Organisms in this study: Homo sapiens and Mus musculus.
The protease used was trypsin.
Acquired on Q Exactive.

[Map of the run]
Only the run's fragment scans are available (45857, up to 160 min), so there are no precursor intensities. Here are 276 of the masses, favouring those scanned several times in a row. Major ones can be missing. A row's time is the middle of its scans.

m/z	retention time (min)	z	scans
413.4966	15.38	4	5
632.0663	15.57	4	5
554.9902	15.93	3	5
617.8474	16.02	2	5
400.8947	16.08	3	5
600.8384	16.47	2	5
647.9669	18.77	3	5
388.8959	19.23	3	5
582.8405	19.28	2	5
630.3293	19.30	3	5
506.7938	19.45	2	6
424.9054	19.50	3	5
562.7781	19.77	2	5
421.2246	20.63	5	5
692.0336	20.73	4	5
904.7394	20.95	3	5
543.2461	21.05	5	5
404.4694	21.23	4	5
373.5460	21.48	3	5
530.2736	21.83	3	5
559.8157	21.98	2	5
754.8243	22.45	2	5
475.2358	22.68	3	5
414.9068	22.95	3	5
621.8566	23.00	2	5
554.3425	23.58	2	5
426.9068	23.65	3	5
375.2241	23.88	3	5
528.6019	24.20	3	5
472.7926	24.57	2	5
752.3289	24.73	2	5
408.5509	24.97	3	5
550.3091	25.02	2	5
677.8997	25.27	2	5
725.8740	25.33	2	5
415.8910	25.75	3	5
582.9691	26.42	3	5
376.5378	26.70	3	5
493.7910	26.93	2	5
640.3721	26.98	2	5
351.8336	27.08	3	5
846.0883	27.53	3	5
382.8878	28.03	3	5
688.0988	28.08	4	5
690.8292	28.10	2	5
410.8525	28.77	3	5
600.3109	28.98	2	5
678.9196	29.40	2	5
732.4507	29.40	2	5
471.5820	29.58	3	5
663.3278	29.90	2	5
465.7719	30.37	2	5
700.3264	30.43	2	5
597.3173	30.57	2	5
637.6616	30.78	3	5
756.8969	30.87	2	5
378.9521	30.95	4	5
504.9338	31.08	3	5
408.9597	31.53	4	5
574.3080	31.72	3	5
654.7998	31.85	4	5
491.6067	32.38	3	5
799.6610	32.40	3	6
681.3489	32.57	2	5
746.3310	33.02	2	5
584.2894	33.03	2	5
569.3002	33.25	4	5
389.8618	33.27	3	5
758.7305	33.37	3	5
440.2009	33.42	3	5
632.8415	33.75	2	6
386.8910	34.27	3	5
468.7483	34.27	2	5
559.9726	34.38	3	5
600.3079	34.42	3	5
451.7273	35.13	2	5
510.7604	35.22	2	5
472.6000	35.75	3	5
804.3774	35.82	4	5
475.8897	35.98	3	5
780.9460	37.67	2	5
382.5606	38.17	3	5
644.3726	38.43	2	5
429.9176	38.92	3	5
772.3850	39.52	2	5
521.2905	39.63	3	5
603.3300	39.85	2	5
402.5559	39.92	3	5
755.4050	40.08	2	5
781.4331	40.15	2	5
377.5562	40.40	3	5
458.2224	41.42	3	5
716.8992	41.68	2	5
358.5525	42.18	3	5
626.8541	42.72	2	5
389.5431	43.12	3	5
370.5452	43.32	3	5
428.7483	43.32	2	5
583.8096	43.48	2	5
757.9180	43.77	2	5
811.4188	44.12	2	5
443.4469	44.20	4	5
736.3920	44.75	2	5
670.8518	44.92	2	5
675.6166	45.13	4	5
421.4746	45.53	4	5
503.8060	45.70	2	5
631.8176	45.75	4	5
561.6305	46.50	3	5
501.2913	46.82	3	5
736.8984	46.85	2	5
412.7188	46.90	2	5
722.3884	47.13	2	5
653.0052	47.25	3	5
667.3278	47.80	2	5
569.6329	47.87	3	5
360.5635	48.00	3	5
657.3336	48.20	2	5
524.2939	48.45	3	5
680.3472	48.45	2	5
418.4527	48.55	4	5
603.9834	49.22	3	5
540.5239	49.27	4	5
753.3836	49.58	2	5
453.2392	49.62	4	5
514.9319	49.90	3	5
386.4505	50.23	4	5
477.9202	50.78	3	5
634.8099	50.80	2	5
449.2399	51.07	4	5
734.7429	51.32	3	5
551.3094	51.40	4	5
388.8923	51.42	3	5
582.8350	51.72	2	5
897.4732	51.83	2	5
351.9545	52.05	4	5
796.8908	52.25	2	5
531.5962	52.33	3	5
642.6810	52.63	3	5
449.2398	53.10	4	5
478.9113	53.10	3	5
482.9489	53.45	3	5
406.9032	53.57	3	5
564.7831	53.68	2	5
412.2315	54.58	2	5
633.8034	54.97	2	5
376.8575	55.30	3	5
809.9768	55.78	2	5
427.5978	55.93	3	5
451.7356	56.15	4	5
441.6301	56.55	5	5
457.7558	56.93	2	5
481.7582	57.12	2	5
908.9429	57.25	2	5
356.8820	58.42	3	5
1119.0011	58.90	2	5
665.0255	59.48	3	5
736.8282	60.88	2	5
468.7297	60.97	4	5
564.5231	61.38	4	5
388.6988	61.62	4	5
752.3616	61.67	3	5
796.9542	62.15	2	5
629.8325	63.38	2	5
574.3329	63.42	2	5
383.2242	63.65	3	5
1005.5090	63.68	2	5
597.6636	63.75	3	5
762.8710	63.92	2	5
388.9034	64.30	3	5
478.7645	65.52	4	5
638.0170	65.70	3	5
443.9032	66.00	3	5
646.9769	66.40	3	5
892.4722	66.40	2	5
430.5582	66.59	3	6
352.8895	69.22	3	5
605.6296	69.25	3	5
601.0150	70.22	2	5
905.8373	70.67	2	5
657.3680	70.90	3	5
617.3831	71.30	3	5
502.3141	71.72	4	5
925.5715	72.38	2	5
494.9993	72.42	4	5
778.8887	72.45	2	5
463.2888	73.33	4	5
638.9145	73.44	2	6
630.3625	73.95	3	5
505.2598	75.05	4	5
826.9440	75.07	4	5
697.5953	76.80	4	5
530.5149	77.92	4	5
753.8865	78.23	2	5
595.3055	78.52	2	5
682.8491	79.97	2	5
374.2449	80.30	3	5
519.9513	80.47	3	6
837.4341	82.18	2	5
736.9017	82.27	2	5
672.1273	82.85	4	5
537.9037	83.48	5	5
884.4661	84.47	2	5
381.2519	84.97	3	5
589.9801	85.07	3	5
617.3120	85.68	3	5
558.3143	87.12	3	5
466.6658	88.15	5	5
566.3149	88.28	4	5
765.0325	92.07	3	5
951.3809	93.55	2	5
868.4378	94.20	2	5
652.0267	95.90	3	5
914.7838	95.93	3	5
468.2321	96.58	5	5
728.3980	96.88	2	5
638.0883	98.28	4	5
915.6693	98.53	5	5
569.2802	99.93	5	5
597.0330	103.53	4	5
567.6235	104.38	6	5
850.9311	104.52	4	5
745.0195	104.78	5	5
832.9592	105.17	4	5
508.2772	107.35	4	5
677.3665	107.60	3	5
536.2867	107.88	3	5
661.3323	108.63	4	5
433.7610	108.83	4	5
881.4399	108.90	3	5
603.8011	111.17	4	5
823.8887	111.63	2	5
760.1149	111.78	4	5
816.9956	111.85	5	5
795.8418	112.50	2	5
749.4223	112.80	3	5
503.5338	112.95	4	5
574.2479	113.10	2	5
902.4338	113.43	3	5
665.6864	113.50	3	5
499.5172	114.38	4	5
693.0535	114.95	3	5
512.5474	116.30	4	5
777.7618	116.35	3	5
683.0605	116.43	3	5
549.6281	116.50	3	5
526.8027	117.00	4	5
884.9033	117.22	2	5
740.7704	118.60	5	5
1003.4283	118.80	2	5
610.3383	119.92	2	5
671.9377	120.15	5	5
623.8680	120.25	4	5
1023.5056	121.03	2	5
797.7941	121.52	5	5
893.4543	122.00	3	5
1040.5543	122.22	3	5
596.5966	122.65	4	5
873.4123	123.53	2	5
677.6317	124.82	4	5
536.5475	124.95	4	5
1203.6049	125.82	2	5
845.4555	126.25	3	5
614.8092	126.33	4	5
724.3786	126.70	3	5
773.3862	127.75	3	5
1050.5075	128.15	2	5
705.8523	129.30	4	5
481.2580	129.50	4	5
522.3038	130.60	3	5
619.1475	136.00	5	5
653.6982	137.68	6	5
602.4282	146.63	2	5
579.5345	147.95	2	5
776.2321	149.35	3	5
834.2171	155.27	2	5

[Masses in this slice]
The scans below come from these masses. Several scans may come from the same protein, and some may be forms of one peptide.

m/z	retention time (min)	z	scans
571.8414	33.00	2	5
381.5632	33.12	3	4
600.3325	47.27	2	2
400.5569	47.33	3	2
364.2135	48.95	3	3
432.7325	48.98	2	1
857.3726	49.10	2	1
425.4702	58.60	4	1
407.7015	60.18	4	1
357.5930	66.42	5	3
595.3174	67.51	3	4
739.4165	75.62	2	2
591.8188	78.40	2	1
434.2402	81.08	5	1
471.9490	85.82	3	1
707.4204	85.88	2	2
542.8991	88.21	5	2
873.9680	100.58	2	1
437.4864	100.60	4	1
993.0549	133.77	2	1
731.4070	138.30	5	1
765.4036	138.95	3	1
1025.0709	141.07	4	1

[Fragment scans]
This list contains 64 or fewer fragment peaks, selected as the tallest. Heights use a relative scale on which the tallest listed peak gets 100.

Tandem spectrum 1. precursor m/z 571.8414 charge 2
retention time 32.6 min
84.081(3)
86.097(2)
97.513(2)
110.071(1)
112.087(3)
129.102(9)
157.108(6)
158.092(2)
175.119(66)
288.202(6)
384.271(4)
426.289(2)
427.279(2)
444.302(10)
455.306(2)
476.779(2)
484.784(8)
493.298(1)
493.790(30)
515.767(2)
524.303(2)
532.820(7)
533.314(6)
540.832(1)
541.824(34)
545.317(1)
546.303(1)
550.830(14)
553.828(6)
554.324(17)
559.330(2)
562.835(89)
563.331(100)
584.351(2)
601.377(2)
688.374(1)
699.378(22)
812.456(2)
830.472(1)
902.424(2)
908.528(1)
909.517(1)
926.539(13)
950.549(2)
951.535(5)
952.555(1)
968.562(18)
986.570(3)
Potential peptides:
1) GLKREDLRR (99%)
From: Elongation factor Tu, mitochondrial (TUFM, P49411)
Assigned peaks: y1 175.12, y3 444.30, y4 559.33, y5 688.37, b4 455.31, b5 584.35, b6 699.38, b7 812.46, b8 968.56, b8²⁺ 484.78, y1-H2O 157.11, y1-NH3 158.09, y3-NH3 427.28, b8-H2O 950.55, b8-NH3 951.54, precursor-H2O²⁺ 562.84, precursor-NH3²⁺ 563.33, imm(K-NH3) 84.08, imm(L/I) 86.10, imm(R-NH3) 112.09

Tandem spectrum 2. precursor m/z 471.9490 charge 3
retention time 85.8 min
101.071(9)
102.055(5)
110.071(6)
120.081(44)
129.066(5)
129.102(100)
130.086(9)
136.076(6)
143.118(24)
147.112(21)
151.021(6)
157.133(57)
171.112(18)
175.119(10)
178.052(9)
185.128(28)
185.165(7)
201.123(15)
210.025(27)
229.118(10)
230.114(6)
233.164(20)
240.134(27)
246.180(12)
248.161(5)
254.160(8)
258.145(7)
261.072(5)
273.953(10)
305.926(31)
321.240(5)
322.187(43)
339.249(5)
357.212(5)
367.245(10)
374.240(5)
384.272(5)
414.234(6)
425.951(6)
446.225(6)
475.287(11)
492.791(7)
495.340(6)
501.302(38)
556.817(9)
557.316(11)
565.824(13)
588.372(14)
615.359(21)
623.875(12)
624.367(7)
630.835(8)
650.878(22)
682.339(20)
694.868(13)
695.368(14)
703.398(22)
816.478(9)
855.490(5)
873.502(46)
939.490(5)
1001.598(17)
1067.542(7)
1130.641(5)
Potential peptides:
1) LAVEKGIDLTQVK (99%)
From: Dihydrolipoyllysine-residue acetyltransferase component of pyruvate dehydrogenase complex, mitochondrial (DLAT, P10515)
Assigned peaks: y1 147.11, y2 246.18, y3 374.24, y4 475.29, y5 588.37, y6 703.40, y7 816.48, y8 873.50, y9 1001.60, y9²⁺ 501.30, y10 1130.64, y10²⁺ 565.82, y11²⁺ 615.36, y12²⁺ 650.88, b2 185.13, y1-H2O 129.10, y1-NH3 130.09, y3-NH3 357.21, y8-H2O 855.49, y9-NH3²⁺ 492.79, y10-H2O²⁺ 556.82, y10-NH3²⁺ 557.32, a2 157.13, internal-VEKG 414.23, imm(Q) 101.07, imm(E) 102.06

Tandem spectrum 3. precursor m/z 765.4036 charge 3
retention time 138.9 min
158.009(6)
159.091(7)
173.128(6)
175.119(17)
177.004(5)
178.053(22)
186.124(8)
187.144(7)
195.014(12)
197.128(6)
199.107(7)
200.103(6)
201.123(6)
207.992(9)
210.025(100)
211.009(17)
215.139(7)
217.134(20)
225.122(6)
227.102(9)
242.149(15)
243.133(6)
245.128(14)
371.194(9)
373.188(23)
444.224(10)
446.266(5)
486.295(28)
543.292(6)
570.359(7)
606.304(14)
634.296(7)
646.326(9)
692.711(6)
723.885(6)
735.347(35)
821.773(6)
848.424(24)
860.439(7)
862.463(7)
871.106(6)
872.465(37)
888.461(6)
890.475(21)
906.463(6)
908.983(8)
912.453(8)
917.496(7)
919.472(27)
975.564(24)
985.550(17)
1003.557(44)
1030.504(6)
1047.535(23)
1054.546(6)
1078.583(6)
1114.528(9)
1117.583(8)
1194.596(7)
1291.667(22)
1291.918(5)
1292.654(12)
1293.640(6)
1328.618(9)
Potential peptides:
1) ALRSDFLSLPFQAIEC[Carbamidomethyl]SLAR (99%)
From: Tudor and KH domain-containing protein (TDRKH, Q9Y2W6)
Assigned peaks: y1 175.12, y4 446.27, y5 606.30, y6 735.35, y7 848.42, y8 919.47, y9 1047.54, y10 1194.60, y11 1291.67, y11²⁺ 646.33, b5 543.29, b8 890.48, b9 1003.56, b13²⁺ 723.89, y9-NH3 1030.50, b8-H2O 872.47, b9-H2O 985.55, a9 975.56, internal-PFQ 373.19, internal-PFQA 444.22

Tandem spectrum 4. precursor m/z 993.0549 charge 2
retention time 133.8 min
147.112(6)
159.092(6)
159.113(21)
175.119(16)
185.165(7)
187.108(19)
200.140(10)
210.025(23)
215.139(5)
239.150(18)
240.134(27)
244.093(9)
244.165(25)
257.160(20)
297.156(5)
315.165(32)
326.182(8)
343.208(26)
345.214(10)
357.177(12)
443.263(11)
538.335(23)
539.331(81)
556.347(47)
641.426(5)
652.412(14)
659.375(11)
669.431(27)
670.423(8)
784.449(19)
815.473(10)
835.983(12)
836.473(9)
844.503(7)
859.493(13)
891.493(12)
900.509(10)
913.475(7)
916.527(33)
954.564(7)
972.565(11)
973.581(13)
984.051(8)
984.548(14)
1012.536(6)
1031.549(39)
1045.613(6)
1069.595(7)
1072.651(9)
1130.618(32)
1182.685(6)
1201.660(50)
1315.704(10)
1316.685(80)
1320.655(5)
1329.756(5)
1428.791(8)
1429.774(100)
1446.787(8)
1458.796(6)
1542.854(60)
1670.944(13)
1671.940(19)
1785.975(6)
Potential peptides:
1) SVQKLLDAVDTYIPVPAR (99%)
From: Elongation factor Tu, mitochondrial (TUFM, P49411)
Assigned peaks: y1 175.12, y3 343.21, y5 539.33, y6 652.41, y7 815.47, y8 916.53, y9 1031.55, y10 1130.62, y11 1201.66, y12 1316.69, y13 1429.77, y14 1542.85, y15 1670.94, y15²⁺ 835.98, b2 187.11, b3 315.17, b4 443.26, b5 556.35, b6 669.43, b7 784.45, b9 954.56, b10 1069.60, b13 1446.79, y3-NH3 326.18, y16-NH3²⁺ 891.49, b3-H2O 297.16, b5-H2O 538.34, b12-H2O 1315.70, b13-H2O 1428.79, a2 159.11, precursor-H2O²⁺ 984.05, precursor-NH3²⁺ 984.55, internal-QK 257.16, y15 isotope 1671.94

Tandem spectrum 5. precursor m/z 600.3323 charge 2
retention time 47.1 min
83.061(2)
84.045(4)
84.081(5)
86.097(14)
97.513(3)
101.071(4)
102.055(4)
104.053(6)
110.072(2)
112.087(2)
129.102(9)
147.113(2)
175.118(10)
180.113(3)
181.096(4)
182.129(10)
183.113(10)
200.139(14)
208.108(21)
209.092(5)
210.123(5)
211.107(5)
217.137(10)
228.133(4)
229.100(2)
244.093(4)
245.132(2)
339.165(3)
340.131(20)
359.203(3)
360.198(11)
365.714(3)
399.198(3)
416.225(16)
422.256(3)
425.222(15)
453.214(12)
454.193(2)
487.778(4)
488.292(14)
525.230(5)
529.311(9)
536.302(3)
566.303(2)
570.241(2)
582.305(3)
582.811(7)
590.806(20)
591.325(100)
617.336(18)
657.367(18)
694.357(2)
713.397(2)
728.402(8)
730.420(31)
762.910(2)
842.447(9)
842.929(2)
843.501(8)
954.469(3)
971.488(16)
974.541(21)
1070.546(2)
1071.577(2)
Potential peptides:
1) QPMILEKGQR (99%)
From: Elongation factor Tu, mitochondrial (TUFM, P49411)
Assigned peaks: y1 175.12, y3 360.20, y4 488.29, y5 617.34, y6 730.42, y6²⁺ 365.71, y7 843.50, y7²⁺ 422.26, y8 974.54, y8²⁺ 487.78, y9²⁺ 536.30, y6-NH3 713.40, b2-H2O 208.11, b2-NH3 209.09, b3-NH3 340.13, b4-NH3 453.21, b5-NH3 566.30, b6-H2O 694.36, a1 101.07, precursor-H2O²⁺ 591.33, internal-MI-CO 217.14, internal-PM 229.10, internal-MI 245.13, imm(E-H2O) 84.05, imm(K-NH3) 84.08, imm(L/I) 86.10, imm(E) 102.06, imm(M) 104.05, imm(R-NH3) 112.09
Probable second peptide in the scan: QVENAGAIGPSR (2+), giving b2 228.13, y3 359.20, y4 416.23, y5 529.31, y7 657.37, y8 728.40, y9 842.45, y10 971.49

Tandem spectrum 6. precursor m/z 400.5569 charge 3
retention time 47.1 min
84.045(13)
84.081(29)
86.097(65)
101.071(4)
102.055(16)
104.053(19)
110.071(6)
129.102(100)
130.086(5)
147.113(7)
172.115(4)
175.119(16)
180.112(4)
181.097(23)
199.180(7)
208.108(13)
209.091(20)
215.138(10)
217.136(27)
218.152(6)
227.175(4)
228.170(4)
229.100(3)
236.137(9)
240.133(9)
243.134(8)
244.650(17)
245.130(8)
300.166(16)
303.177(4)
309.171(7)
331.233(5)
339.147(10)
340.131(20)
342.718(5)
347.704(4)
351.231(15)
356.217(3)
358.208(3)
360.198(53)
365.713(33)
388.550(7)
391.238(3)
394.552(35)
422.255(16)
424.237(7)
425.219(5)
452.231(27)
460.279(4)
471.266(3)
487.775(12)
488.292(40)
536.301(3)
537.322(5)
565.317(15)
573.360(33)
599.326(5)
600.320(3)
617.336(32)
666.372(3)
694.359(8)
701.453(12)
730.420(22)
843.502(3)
The same neutral mass as scan 5, at another charge and at about the same time. Recurring here: that scan's y4, y5, y6, y6²⁺, y7, y7²⁺, y8²⁺ and y9²⁺.
Potential peptides:
1) QPMILEKGQR (99%)
From: Elongation factor Tu, mitochondrial (TUFM, P49411)
Assigned peaks: y1 175.12, y2 303.18, y3 360.20, y4 488.29, y4²⁺ 244.65, y5 617.34, y5²⁺ 309.17, y6 730.42, y6²⁺ 365.71, y7 843.50, y7²⁺ 422.26, y8²⁺ 487.78, y9²⁺ 536.30, y4-NH3 471.27, y4-NH3²⁺ 236.14, y5-H2O 599.33, y5-H2O²⁺ 300.17, b2-H2O 208.11, b2-NH3 209.09, b3-H2O 339.15, b3-NH3 340.13, b4-H2O 452.23, b5-H2O 565.32, b6-H2O 694.36, a1 101.07, precursor-H2O³⁺ 394.55, internal-IL-CO 199.18, internal-LE-CO 215.14, internal-MI-CO 217.14, internal-IL 227.18, internal-PM 229.10, internal-LE 243.13, internal-MI 245.13, internal-ILE 356.22, imm(E-H2O) 84.05, imm(K-NH3) 84.08, imm(L/I) 86.10, imm(E) 102.06, imm(M) 104.05

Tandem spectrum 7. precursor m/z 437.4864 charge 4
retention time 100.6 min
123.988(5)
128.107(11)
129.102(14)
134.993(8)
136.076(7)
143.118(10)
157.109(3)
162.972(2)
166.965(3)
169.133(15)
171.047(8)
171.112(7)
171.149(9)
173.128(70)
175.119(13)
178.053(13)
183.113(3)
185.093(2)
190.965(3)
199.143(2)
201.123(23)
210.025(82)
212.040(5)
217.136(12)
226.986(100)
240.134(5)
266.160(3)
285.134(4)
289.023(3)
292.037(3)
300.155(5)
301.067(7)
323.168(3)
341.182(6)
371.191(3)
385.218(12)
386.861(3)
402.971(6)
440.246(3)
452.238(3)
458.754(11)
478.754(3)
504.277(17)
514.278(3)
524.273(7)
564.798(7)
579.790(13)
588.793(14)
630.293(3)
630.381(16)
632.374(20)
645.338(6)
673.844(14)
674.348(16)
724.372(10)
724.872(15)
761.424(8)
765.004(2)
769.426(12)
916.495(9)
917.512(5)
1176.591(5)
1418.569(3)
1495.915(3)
Potential peptides:
1) TVVTGIEMFHKSLER (99%)
From: Elongation factor Tu, mitochondrial (TUFM, P49411)
Assigned peaks: y1 175.12, y4 504.28, y5 632.37, y6 769.43, y6²⁺ 385.22, y7 916.50, y7²⁺ 458.75, y8²⁺ 524.27, y9 1176.59, y9²⁺ 588.79, y10²⁺ 645.34, y11²⁺ 673.84, y12²⁺ 724.37, b2 201.12, y1-H2O 157.11, y9-H2O²⁺ 579.79, b2-H2O 183.11, b5-H2O 440.25, a2 173.13, internal-GIE 300.16, y11²⁺ isotope 674.35, y12²⁺ isotope 724.87

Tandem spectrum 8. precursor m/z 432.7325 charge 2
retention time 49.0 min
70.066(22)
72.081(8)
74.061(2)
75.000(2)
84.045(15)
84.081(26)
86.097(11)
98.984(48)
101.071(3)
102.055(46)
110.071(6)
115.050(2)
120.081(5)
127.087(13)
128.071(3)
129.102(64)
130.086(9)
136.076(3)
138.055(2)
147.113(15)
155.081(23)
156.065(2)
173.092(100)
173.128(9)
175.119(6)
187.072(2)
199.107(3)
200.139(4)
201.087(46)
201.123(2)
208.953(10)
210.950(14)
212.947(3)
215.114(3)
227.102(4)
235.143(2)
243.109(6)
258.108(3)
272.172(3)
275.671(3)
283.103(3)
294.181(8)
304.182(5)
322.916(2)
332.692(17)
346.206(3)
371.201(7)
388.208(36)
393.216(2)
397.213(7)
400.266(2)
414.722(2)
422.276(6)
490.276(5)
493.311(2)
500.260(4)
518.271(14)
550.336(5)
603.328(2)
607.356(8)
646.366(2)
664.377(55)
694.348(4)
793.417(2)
Potential peptides:
1) AEGGGAKFK (99%)
From: Elongation factor Tu, mitochondrial (TUFM, P49411)
Assigned peaks: y1 147.11, y2 294.18, y3 422.28, y4 493.31, y5 550.34, y5²⁺ 275.67, y6 607.36, y6²⁺ 304.18, y7 664.38, y7²⁺ 332.69, y8 793.42, y8²⁺ 397.21, b2 201.09, b3 258.11, y1-H2O 129.10, y1-NH3 130.09, y8-H2O²⁺ 388.21, a2 173.09, internal-GG 115.05, internal-EG 187.07, internal-AK 200.14, internal-GGGA 243.11, imm(E-H2O) 84.05, imm(K-NH3) 84.08, imm(E) 102.06, imm(F) 120.08

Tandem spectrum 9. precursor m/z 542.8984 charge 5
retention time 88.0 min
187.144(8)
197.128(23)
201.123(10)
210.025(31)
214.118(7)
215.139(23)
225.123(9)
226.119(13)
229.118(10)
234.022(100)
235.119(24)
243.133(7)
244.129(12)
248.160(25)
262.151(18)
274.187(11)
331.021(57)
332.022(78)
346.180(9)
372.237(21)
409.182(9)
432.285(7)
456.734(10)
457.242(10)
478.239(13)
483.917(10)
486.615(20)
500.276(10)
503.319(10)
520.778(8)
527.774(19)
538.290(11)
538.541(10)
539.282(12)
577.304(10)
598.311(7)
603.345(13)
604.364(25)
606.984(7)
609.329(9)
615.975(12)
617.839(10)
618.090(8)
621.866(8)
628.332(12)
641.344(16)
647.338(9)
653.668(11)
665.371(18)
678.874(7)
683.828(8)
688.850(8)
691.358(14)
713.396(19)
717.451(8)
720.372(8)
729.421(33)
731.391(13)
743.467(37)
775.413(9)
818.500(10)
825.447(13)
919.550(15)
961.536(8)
Potential peptides:
1) DKPHVNVGTIGHVDHGKTTLTAAITK (99%)
From: Elongation factor Tu, mitochondrial (TUFM, P49411)
Assigned peaks: y2 248.16, y4 432.29, y5 503.32, y6 604.36, y7 717.45, y8 818.50, y9 919.55, y13²⁺ 678.87, y16²⁺ 825.45, b2 244.13, b4 478.24, b5 577.30, b6 691.36, b6²⁺ 346.18, b12²⁺ 628.33, b2-H2O 226.12

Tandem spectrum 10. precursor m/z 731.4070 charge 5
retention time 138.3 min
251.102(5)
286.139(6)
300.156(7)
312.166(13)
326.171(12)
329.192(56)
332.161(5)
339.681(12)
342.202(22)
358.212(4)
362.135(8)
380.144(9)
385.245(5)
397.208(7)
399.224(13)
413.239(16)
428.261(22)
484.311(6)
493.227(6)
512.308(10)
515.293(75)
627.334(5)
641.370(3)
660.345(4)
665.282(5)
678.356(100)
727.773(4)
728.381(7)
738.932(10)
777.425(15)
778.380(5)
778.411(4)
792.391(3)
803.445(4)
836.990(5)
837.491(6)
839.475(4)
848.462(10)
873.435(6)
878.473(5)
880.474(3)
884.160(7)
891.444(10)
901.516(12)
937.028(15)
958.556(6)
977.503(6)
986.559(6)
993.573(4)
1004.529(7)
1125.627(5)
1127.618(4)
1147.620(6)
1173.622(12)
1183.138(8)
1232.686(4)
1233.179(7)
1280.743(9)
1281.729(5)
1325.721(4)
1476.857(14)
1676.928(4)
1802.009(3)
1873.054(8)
Potential peptides:
1) LLDAVDTYIPVPARDLEKPFLLPVEAVYSVPGR (99%)
From: Elongation factor Tu, mitochondrial (TUFM, P49411)
Assigned peaks: y3 329.19, y4 428.26, y5 515.29, y6 678.36, y6²⁺ 339.68, y7 777.43, y8 848.46, y9 977.50, y11 1173.62, b3 342.20, b4 413.24, b5 512.31, b6 627.33, b7 728.38, b8 891.44, b9 1004.53, b20²⁺ 1127.62, y3-NH3 312.17, y6-H2O 660.35, b8-H2O 873.44, a4 385.25, a5 484.31, internal-YS 251.10, internal-DAV 286.14, internal-LDA 300.16, internal-PVE 326.17, internal-PFL 358.21, internal-DTY-H2O 362.14, internal-DTY 380.14, internal-PVEA 397.21, internal-LDAV 399.22, internal-DTYI 493.23

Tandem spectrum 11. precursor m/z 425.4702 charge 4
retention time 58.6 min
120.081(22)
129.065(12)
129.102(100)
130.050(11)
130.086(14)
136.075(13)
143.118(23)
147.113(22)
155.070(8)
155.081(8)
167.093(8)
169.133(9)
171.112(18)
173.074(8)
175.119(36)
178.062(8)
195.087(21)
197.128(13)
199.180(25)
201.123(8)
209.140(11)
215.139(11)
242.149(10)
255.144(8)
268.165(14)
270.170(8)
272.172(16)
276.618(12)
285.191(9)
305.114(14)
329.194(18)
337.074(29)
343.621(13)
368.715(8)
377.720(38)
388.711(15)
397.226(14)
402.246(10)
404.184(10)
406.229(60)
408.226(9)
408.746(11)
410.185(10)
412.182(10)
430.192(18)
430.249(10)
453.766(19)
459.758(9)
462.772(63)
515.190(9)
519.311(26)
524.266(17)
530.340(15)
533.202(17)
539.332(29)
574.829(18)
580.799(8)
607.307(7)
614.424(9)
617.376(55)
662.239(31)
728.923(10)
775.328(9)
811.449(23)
Potential peptides:
1) KGDECELLGHSKNIR (99%)
From: Elongation factor Tu, mitochondrial (TUFM, P49411)
Assigned peaks: y1 175.12, y3 402.25, y4 530.34, y5 617.38, y6²⁺ 377.72, y7 811.45, y7²⁺ 406.23, y8²⁺ 462.77, y9²⁺ 519.31, y14³⁺ 524.27, b4 430.19, b5 533.20, b6 662.24, b7 775.33, y6-H2O²⁺ 368.72, y7-H2O²⁺ 397.23, y8-H2O²⁺ 453.77, y10-H2O²⁺ 574.83, b4-H2O 412.18, b5-H2O 515.19, internal-LG-CO 143.12, internal-GH-CO 167.09, internal-LG 171.11, internal-GH 195.09

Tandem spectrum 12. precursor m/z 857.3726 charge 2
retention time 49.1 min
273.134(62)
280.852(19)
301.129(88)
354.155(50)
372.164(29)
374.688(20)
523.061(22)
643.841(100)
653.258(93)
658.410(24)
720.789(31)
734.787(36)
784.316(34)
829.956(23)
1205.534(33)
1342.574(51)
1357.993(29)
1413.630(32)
Potential peptides:
1) HYAHTDCPGHADYVK (80%)
2) something unlisted (20%)
From: Elongation factor Tu, mitochondrial (TUFM, P49411), if the peptide is right
Assigned peaks: y11 1205.53, y12 1342.57, y13 1413.63, b2 301.13, b3 372.16, b12²⁺ 653.26, b13²⁺ 734.79, b14²⁺ 784.32, b3-H2O 354.16, a2 273.13

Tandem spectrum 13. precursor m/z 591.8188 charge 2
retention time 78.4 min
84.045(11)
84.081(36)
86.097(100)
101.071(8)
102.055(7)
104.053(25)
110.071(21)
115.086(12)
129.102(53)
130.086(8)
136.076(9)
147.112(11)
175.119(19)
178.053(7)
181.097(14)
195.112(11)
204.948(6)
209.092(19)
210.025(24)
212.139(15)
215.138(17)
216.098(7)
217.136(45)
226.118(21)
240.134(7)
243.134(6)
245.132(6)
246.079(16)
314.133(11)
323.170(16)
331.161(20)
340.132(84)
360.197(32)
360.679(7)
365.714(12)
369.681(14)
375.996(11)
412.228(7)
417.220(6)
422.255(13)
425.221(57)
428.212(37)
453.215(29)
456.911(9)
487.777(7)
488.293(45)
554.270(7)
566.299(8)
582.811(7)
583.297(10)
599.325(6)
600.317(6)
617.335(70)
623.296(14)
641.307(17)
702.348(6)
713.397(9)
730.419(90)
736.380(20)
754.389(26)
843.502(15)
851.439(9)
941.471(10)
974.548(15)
Relative to scan 6, this peptide measures about 17.03 Da lighter. Recurring here: that scan's y3, y4, y5, y6, y6²⁺, y7, y7²⁺ and y8²⁺.
Potential peptides:
1) [Gln->pyro-Glu]-QPMILEKGQR (99%)
From: Elongation factor Tu, mitochondrial (TUFM, P49411)
Assigned peaks: y1 175.12, y3 360.20, y4 488.29, y5 617.34, y6 730.42, y6²⁺ 365.71, y7 843.50, y7²⁺ 422.26, y8 974.55, y8²⁺ 487.78, b2 209.09, b3 340.13, b4 453.22, b5 566.30, y5-H2O 599.33, y6-NH3 713.40, a1 84.05, a2 181.10, a4 425.22, precursor-H2O²⁺ 582.81, internal-LE-CO 215.14, internal-MI-CO 217.14, internal-LE 243.13, internal-MI 245.13, imm(K-NH3) 84.08, imm(L/I) 86.10, imm(Q) 101.07, imm(E) 102.06, imm(M) 104.05

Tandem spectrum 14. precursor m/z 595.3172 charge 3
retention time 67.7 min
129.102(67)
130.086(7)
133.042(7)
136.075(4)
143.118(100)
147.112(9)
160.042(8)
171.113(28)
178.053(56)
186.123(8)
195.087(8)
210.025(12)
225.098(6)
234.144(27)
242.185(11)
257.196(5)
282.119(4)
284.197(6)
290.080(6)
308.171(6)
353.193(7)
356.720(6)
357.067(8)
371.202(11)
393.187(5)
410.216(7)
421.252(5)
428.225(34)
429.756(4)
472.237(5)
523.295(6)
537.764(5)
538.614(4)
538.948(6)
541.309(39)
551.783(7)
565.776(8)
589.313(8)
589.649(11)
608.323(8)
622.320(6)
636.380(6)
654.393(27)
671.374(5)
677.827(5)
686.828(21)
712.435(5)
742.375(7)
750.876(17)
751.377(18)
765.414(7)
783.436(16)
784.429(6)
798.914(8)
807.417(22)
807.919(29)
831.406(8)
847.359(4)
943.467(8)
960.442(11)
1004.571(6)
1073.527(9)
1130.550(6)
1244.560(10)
Potential peptides:
1) GILKKGDEC[Carbamidomethyl]ELLGHSK (99%)
From: Elongation factor Tu, mitochondrial (TUFM, P49411)
Assigned peaks: y1 147.11, y2 234.14, y3 371.20, y4 428.23, y5 541.31, y6 654.39, y7 783.44, y8 943.47, y8²⁺ 472.24, y11 1244.56, y12²⁺ 686.83, y13²⁺ 750.88, y14²⁺ 807.42, y14³⁺ 538.61, b2 171.11, b3 284.20, b7 712.44, b7²⁺ 356.72, b10 1130.55, b10²⁺ 565.78, b11²⁺ 622.32, y1-H2O 129.10, y1-NH3 130.09, y3-H2O 353.19, y4-H2O 410.22, y5-H2O 523.30, y6-H2O 636.38, y12-H2O²⁺ 677.83, a2 143.12, precursor-H2O³⁺ 589.31, internal-KG 186.12, internal-GH 195.09, internal-HS 225.10, internal-LK 242.19, internal-KK 257.20, internal-GHS 282.12, internal-EC[Carbamidomethyl] 290.08, internal-LGH 308.17, internal-LLGH 421.25, imm(C(cam)) 133.04, y14³⁺ isotope 538.95, precursor-H2O³⁺ isotope 589.65, y13²⁺ isotope 751.38, y14²⁺ isotope 807.92

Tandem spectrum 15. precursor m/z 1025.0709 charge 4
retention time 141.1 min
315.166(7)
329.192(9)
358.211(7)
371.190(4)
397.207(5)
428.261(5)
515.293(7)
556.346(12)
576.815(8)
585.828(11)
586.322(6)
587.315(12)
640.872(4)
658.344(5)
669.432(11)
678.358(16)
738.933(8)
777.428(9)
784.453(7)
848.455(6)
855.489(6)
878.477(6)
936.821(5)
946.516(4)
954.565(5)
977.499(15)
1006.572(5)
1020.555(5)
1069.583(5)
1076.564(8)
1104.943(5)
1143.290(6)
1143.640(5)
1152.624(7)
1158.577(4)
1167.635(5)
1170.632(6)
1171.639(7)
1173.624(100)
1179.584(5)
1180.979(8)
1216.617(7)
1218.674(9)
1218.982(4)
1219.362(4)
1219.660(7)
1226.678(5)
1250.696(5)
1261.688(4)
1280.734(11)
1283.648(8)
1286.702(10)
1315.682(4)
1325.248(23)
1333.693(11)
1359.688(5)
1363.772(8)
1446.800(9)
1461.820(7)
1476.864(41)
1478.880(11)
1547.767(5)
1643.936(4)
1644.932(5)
Potential peptides:
1) SVQKLLDAVDTYIPVPARDLEKPFLLPVEAVYSVPGR isolated at M+2 (99%)
From: Elongation factor Tu, mitochondrial (TUFM, P49411)
Assigned peaks: y3 329.19, y4 428.26, y5 515.29, y6 678.36, y7 777.43, y8 848.46, y9 977.50, y10 1076.56, y11 1173.62, y11²⁺ 587.32, y12 1286.70, y15 1643.94, y24²⁺ 1325.25, b3 315.17, b5 556.35, b6 669.43, b7 784.45, b8 855.49, b9 954.57, b10 1069.58, b11 1170.63, b11²⁺ 585.83, b12 1333.69, b13 1446.80, b22²⁺ 1226.68, b26²⁺ 1461.82, y22-NH3²⁺ 1218.67, b11-H2O 1152.62, b11-H2O²⁺ 576.82, b12-H2O 1315.68, b12-H2O²⁺ 658.34, internal-PFL 358.21, internal-PVEA 397.21, b11 isotope 1171.64, y15 isotope 1644.93

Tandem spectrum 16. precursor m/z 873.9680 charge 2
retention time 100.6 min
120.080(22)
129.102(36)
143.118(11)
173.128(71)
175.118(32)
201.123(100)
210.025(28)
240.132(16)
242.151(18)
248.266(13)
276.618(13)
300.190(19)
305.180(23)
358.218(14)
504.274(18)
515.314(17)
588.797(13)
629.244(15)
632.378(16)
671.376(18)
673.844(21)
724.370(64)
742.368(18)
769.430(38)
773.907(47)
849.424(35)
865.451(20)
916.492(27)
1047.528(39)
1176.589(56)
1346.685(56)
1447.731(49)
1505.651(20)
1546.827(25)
The same neutral mass as scan 7, at another charge and at about the same time. Recurring here: that scan's y4, y5, y6, y7, y9, y9²⁺, y11²⁺ and y12²⁺.
Potential peptides:
1) TVVTGIEMFHKSLER (99%)
From: Elongation factor Tu, mitochondrial (TUFM, P49411)
Assigned peaks: y1 175.12, y4 504.27, y5 632.38, y6 769.43, y7 916.49, y8 1047.53, y9 1176.59, y9²⁺ 588.80, y11 1346.69, y11²⁺ 673.84, y12 1447.73, y12²⁺ 724.37, y13 1546.83, y13²⁺ 773.91, b2 201.12, b3 300.19, a2 173.13, precursor-NH3²⁺ 865.45, imm(F) 120.08

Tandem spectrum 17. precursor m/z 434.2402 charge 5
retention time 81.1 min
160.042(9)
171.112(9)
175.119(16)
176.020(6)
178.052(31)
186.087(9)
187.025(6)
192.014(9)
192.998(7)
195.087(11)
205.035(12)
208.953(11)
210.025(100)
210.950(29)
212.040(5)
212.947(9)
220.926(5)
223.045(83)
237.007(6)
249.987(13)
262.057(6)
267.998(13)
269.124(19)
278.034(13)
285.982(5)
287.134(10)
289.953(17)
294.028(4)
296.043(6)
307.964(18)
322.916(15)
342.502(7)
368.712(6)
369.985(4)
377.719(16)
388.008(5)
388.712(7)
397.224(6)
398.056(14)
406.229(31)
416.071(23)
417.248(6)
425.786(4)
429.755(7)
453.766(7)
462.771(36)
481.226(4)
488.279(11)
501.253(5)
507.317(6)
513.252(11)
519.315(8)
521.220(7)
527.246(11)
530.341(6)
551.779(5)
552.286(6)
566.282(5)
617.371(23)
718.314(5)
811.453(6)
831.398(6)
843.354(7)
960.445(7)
Relative to scan 14, this peptide measures about 383.23 Da heavier. Recurring here: that scan's b2. Shifted by that mass: scan 14's y1 to 530.34 (y4 here), y2 to 617.37 (y5 here), y4 to 811.45 (y7 here).
Potential peptides:
1) GILKKGDEC[Carbamidomethyl]ELLGHSKNIR (99%)
From: Elongation factor Tu, mitochondrial (TUFM, P49411)
Assigned peaks: y1 175.12, y4 530.34, y5 617.37, y6²⁺ 377.72, y7 811.45, y7²⁺ 406.23, y8²⁺ 462.77, y9²⁺ 519.32, b2 171.11, b9²⁺ 501.25, y6-H2O²⁺ 368.71, y7-H2O²⁺ 397.22, y8-H2O²⁺ 453.77

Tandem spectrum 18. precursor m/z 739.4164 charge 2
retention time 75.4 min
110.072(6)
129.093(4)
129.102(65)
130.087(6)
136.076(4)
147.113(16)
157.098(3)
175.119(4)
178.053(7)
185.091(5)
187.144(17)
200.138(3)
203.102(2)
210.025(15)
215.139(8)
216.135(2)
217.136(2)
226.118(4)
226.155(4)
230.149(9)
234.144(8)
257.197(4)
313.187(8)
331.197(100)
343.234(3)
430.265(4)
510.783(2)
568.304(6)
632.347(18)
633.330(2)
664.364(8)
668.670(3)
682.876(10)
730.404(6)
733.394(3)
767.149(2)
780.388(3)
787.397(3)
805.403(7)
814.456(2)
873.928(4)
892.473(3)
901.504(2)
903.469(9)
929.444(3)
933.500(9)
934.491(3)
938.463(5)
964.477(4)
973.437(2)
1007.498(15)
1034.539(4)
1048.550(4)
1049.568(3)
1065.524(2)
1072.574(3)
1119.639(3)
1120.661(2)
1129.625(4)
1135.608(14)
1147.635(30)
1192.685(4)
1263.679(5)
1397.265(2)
Potential peptides:
1) ITKKDIDSFVPSK (99%)
From: Dihydrolipoyllysine-residue acetyltransferase component of pyruvate dehydrogenase complex, mitochondrial (DLAT, P10515)
Assigned peaks: y1 147.11, y2 234.14, y3 331.20, y4 430.27, y6 664.36, y8 892.47, y9 1007.50, y10 1135.61, y10²⁺ 568.30, y11 1263.68, y11²⁺ 632.35, y12²⁺ 682.88, b2 215.14, b3 343.23, b7 814.46, b8 901.50, b9 1048.55, b10 1147.64, y1-H2O 129.10, y1-NH3 130.09, y2-H2O 216.14, y3-H2O 313.19, b10-H2O 1129.63, a2 187.14, a10 1119.64, precursor-H2O²⁺ 730.40, internal-PS-CO 157.10, internal-PS 185.09, internal-TK 230.15, internal-KK 257.20

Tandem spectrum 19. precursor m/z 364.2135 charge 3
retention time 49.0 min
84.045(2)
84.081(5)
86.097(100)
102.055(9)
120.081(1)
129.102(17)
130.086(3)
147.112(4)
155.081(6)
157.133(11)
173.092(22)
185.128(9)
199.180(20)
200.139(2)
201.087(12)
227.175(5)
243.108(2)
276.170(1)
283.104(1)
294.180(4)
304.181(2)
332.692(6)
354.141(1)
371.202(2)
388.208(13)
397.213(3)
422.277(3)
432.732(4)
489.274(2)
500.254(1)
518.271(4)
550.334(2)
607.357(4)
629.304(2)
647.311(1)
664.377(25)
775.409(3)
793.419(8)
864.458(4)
Compared with scan 8, the neutral mass is about 226.17 Da heavier. Shared peaks include that scan's y3, y5, y6, y6²⁺, y7, y7²⁺, y8 and y8²⁺.
Potential peptides:
1) ILAEGGGAKFK (99%)
From: Elongation factor Tu, mitochondrial (TUFM, P49411)
Assigned peaks: y1 147.11, y2 294.18, y3 422.28, y5 550.33, y6 607.36, y6²⁺ 304.18, y7 664.38, y7²⁺ 332.69, y8 793.42, y8²⁺ 397.21, y9 864.46, y9²⁺ 432.73, y10²⁺ 489.27, b2 227.18, y1-H2O 129.10, y1-NH3 130.09, y2-H2O 276.17, y8-H2O 775.41, y8-H2O²⁺ 388.21, a2 199.18, internal-LA-CO 157.13, internal-AE-CO 173.09, internal-LA 185.13, internal-AK 200.14, internal-AE 201.09, internal-GGGA 243.11, imm(E-H2O) 84.05, imm(K-NH3) 84.08, imm(L/I) 86.10, imm(E) 102.06, imm(F) 120.08

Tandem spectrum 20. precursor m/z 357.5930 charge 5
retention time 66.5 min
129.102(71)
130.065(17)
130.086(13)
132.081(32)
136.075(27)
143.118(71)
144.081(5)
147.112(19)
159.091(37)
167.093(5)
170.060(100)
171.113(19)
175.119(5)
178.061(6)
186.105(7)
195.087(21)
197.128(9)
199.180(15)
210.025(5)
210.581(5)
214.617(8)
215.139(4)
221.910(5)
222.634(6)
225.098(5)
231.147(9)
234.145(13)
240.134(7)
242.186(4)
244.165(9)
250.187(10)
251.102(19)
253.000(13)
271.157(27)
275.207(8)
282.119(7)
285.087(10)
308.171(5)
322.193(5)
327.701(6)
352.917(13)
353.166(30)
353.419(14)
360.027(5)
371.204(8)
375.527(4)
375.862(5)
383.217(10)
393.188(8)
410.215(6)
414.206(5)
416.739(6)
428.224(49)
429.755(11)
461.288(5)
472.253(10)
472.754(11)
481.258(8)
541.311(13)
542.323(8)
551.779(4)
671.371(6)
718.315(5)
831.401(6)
The same neutral mass as scan 14, at another charge. Recurring here: scan 14's b2, y1, y2, y3, y4 and y5.
Potential peptides:
1) GILKKGDEC[Carbamidomethyl]ELLGHSK (90%)
From: Elongation factor Tu, mitochondrial (TUFM, P49411)
Assigned peaks: y1 147.11, y2 234.15, y3 371.20, y3²⁺ 186.11, y4 428.22, y4²⁺ 214.62, y5 541.31, y5²⁺ 271.16, y6²⁺ 327.70, b2 171.11, y1-H2O 129.10, y1-NH3 130.09, y4-H2O 410.22, y7-H2O²⁺ 383.22, a2 143.12, internal-GHS 282.12, internal-LGH 308.17

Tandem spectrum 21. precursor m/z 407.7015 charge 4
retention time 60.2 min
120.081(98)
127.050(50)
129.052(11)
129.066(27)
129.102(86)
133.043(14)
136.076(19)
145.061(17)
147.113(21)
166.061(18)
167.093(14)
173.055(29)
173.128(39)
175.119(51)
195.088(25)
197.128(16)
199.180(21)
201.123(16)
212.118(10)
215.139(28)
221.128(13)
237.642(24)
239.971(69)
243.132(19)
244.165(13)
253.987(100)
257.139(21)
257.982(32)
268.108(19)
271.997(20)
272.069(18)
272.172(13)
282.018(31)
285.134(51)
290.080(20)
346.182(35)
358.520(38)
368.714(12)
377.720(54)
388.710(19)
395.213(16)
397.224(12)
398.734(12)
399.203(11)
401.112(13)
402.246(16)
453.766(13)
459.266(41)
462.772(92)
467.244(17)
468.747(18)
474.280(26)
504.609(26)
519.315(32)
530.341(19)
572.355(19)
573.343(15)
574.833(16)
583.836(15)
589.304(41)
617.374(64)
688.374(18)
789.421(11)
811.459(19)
Relative to scan 11, the neutral mass is about 71.07 Da lighter. Shared peaks include that scan's y1, y3, y4, y5, y6²⁺, y7, y8²⁺ and y9²⁺.
Potential peptides:
1) GDEC[Carbamidomethyl]ELLGHSKNIR (99%)
From: Elongation factor Tu, mitochondrial (TUFM, P49411)
Assigned peaks: y1 175.12, y3 402.25, y4 530.34, y5 617.37, y6²⁺ 377.72, y7 811.46, y8²⁺ 462.77, y9²⁺ 519.32, y10²⁺ 583.84, b2 173.06, y6-H2O²⁺ 368.71, y7-H2O²⁺ 397.22, y8-H2O²⁺ 453.77, y10-H2O²⁺ 574.83, a2 145.06, imm(C(cam)) 133.04

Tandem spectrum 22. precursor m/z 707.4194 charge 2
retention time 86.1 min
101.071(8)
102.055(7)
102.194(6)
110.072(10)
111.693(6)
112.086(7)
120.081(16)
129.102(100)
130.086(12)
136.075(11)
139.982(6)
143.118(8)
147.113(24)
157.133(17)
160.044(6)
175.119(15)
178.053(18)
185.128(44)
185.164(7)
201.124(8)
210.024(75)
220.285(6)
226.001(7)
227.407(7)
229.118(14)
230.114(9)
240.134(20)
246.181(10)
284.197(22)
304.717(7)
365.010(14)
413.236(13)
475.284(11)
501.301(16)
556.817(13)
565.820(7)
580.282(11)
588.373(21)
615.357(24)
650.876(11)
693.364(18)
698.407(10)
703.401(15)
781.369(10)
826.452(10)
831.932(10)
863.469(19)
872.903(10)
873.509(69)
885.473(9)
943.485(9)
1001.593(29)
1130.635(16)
Same neutral mass as scan 2, at another charge and at about the same time. The peaks in common include scan 2's y6, y8, y9, y9²⁺, y10, y10²⁺, y11²⁺ and y12²⁺.
Potential peptides:
1) LAVEKGIDLTQVK (99%)
From: Dihydrolipoyllysine-residue acetyltransferase component of pyruvate dehydrogenase complex, mitochondrial (DLAT, P10515)
Assigned peaks: y1 147.11, y2 246.18, y4 475.28, y5 588.37, y6 703.40, y8 873.51, y9 1001.59, y9²⁺ 501.30, y10 1130.64, y10²⁺ 565.82, y11²⁺ 615.36, y12²⁺ 650.88, b2 185.13, b3 284.20, b4 413.24, b8 826.45, y1-H2O 129.10, y1-NH3 130.09, y10-H2O²⁺ 556.82, a2 157.13, precursor-H2O²⁺ 698.41, internal-VE-CO 201.12, internal-VE 229.12, internal-TQ 230.11, imm(Q) 101.07, imm(E) 102.06

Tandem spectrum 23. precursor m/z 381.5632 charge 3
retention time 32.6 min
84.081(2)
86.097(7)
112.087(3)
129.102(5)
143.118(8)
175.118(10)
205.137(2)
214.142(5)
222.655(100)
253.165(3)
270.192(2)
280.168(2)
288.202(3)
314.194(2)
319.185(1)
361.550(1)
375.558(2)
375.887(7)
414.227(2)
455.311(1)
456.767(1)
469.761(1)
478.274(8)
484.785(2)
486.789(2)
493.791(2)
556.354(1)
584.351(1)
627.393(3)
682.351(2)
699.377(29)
Same neutral mass as scan 1, in a different charge state and at about the same time. Recurring here: scan 1's b4, b5, b6, b8²⁺ and y1.
Potential peptides:
1) GLKREDLRR (99%)
From: Elongation factor Tu, mitochondrial (TUFM, P49411)
Assigned peaks: y1 175.12, y3²⁺ 222.66, y4²⁺ 280.17, y7²⁺ 486.79, b4 455.31, b5 584.35, b6 699.38, b8²⁺ 484.79, y2-NH3 314.19, y3-NH3²⁺ 214.14, y6-NH3²⁺ 414.23, y7-NH3²⁺ 478.27, b6-NH3 682.35, a2 143.12, a5 556.35, precursor-H2O³⁺ 375.56, precursor-NH3³⁺ 375.89, internal-LR 270.19, imm(K-NH3) 84.08, imm(L/I) 86.10, imm(R-NH3) 112.09

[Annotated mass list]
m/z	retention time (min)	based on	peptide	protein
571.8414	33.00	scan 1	GLKREDLRR	TUFM
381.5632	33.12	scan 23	GLKREDLRR	TUFM
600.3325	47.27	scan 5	QPMILEKGQR	TUFM
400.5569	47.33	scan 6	QPMILEKGQR	TUFM
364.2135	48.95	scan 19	ILAEGGGAKFK	TUFM
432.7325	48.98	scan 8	AEGGGAKFK	TUFM
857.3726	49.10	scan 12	HYAHTDCPGHADYVK (uncertain)	TUFM, if the peptide is right
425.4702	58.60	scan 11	KGDECELLGHSKNIR	TUFM
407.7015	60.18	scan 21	GDEC[Carbamidomethyl]ELLGHSKNIR	TUFM
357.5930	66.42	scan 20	GILKKGDEC[Carbamidomethyl]ELLGHSK	TUFM
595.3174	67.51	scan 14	GILKKGDEC[Carbamidomethyl]ELLGHSK	TUFM
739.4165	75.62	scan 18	ITKKDIDSFVPSK	DLAT
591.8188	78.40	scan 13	[Gln->pyro-Glu]-QPMILEKGQR	TUFM
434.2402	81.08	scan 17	GILKKGDEC[Carbamidomethyl]ELLGHSKNIR	TUFM
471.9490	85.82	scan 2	LAVEKGIDLTQVK	DLAT
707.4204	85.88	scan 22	LAVEKGIDLTQVK	DLAT
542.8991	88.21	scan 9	DKPHVNVGTIGHVDHGKTTLTAAITK	TUFM
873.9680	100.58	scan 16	TVVTGIEMFHKSLER	TUFM
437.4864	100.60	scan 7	TVVTGIEMFHKSLER	TUFM
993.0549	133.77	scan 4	SVQKLLDAVDTYIPVPAR	TUFM
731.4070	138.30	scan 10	LLDAVDTYIPVPARDLEKPFLLPVEAVYSVPGR	TUFM
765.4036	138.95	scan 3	ALRSDFLSLPFQAIEC[Carbamidomethyl]SLAR	TDRKH
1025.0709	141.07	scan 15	SVQKLLDAVDTYIPVPARDLEKPFLLPVEAVYSVPGR isolated at M+2	TUFM

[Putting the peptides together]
- Scans 1, 4, 5, 6, 7, 8, 9, 10, 11, 13, 14, 15, 16, 17, 19, 20, 21 and 23: 13 peptides of Elongation factor Tu, mitochondrial (TUFM, P49411). These scans cover residues 57-93, 238-274, 285-318, 331-339 and 415-424 of its 455 residues. Scan 12 may belong here too.
- Scans 2, 18 and 22: 2 peptides of Dihydrolipoyllysine-residue acetyltransferase component of pyruvate dehydrogenase complex, mitochondrial (DLAT, P10515). These scans cover residues 364-376 and 384-396 of its 647 residues.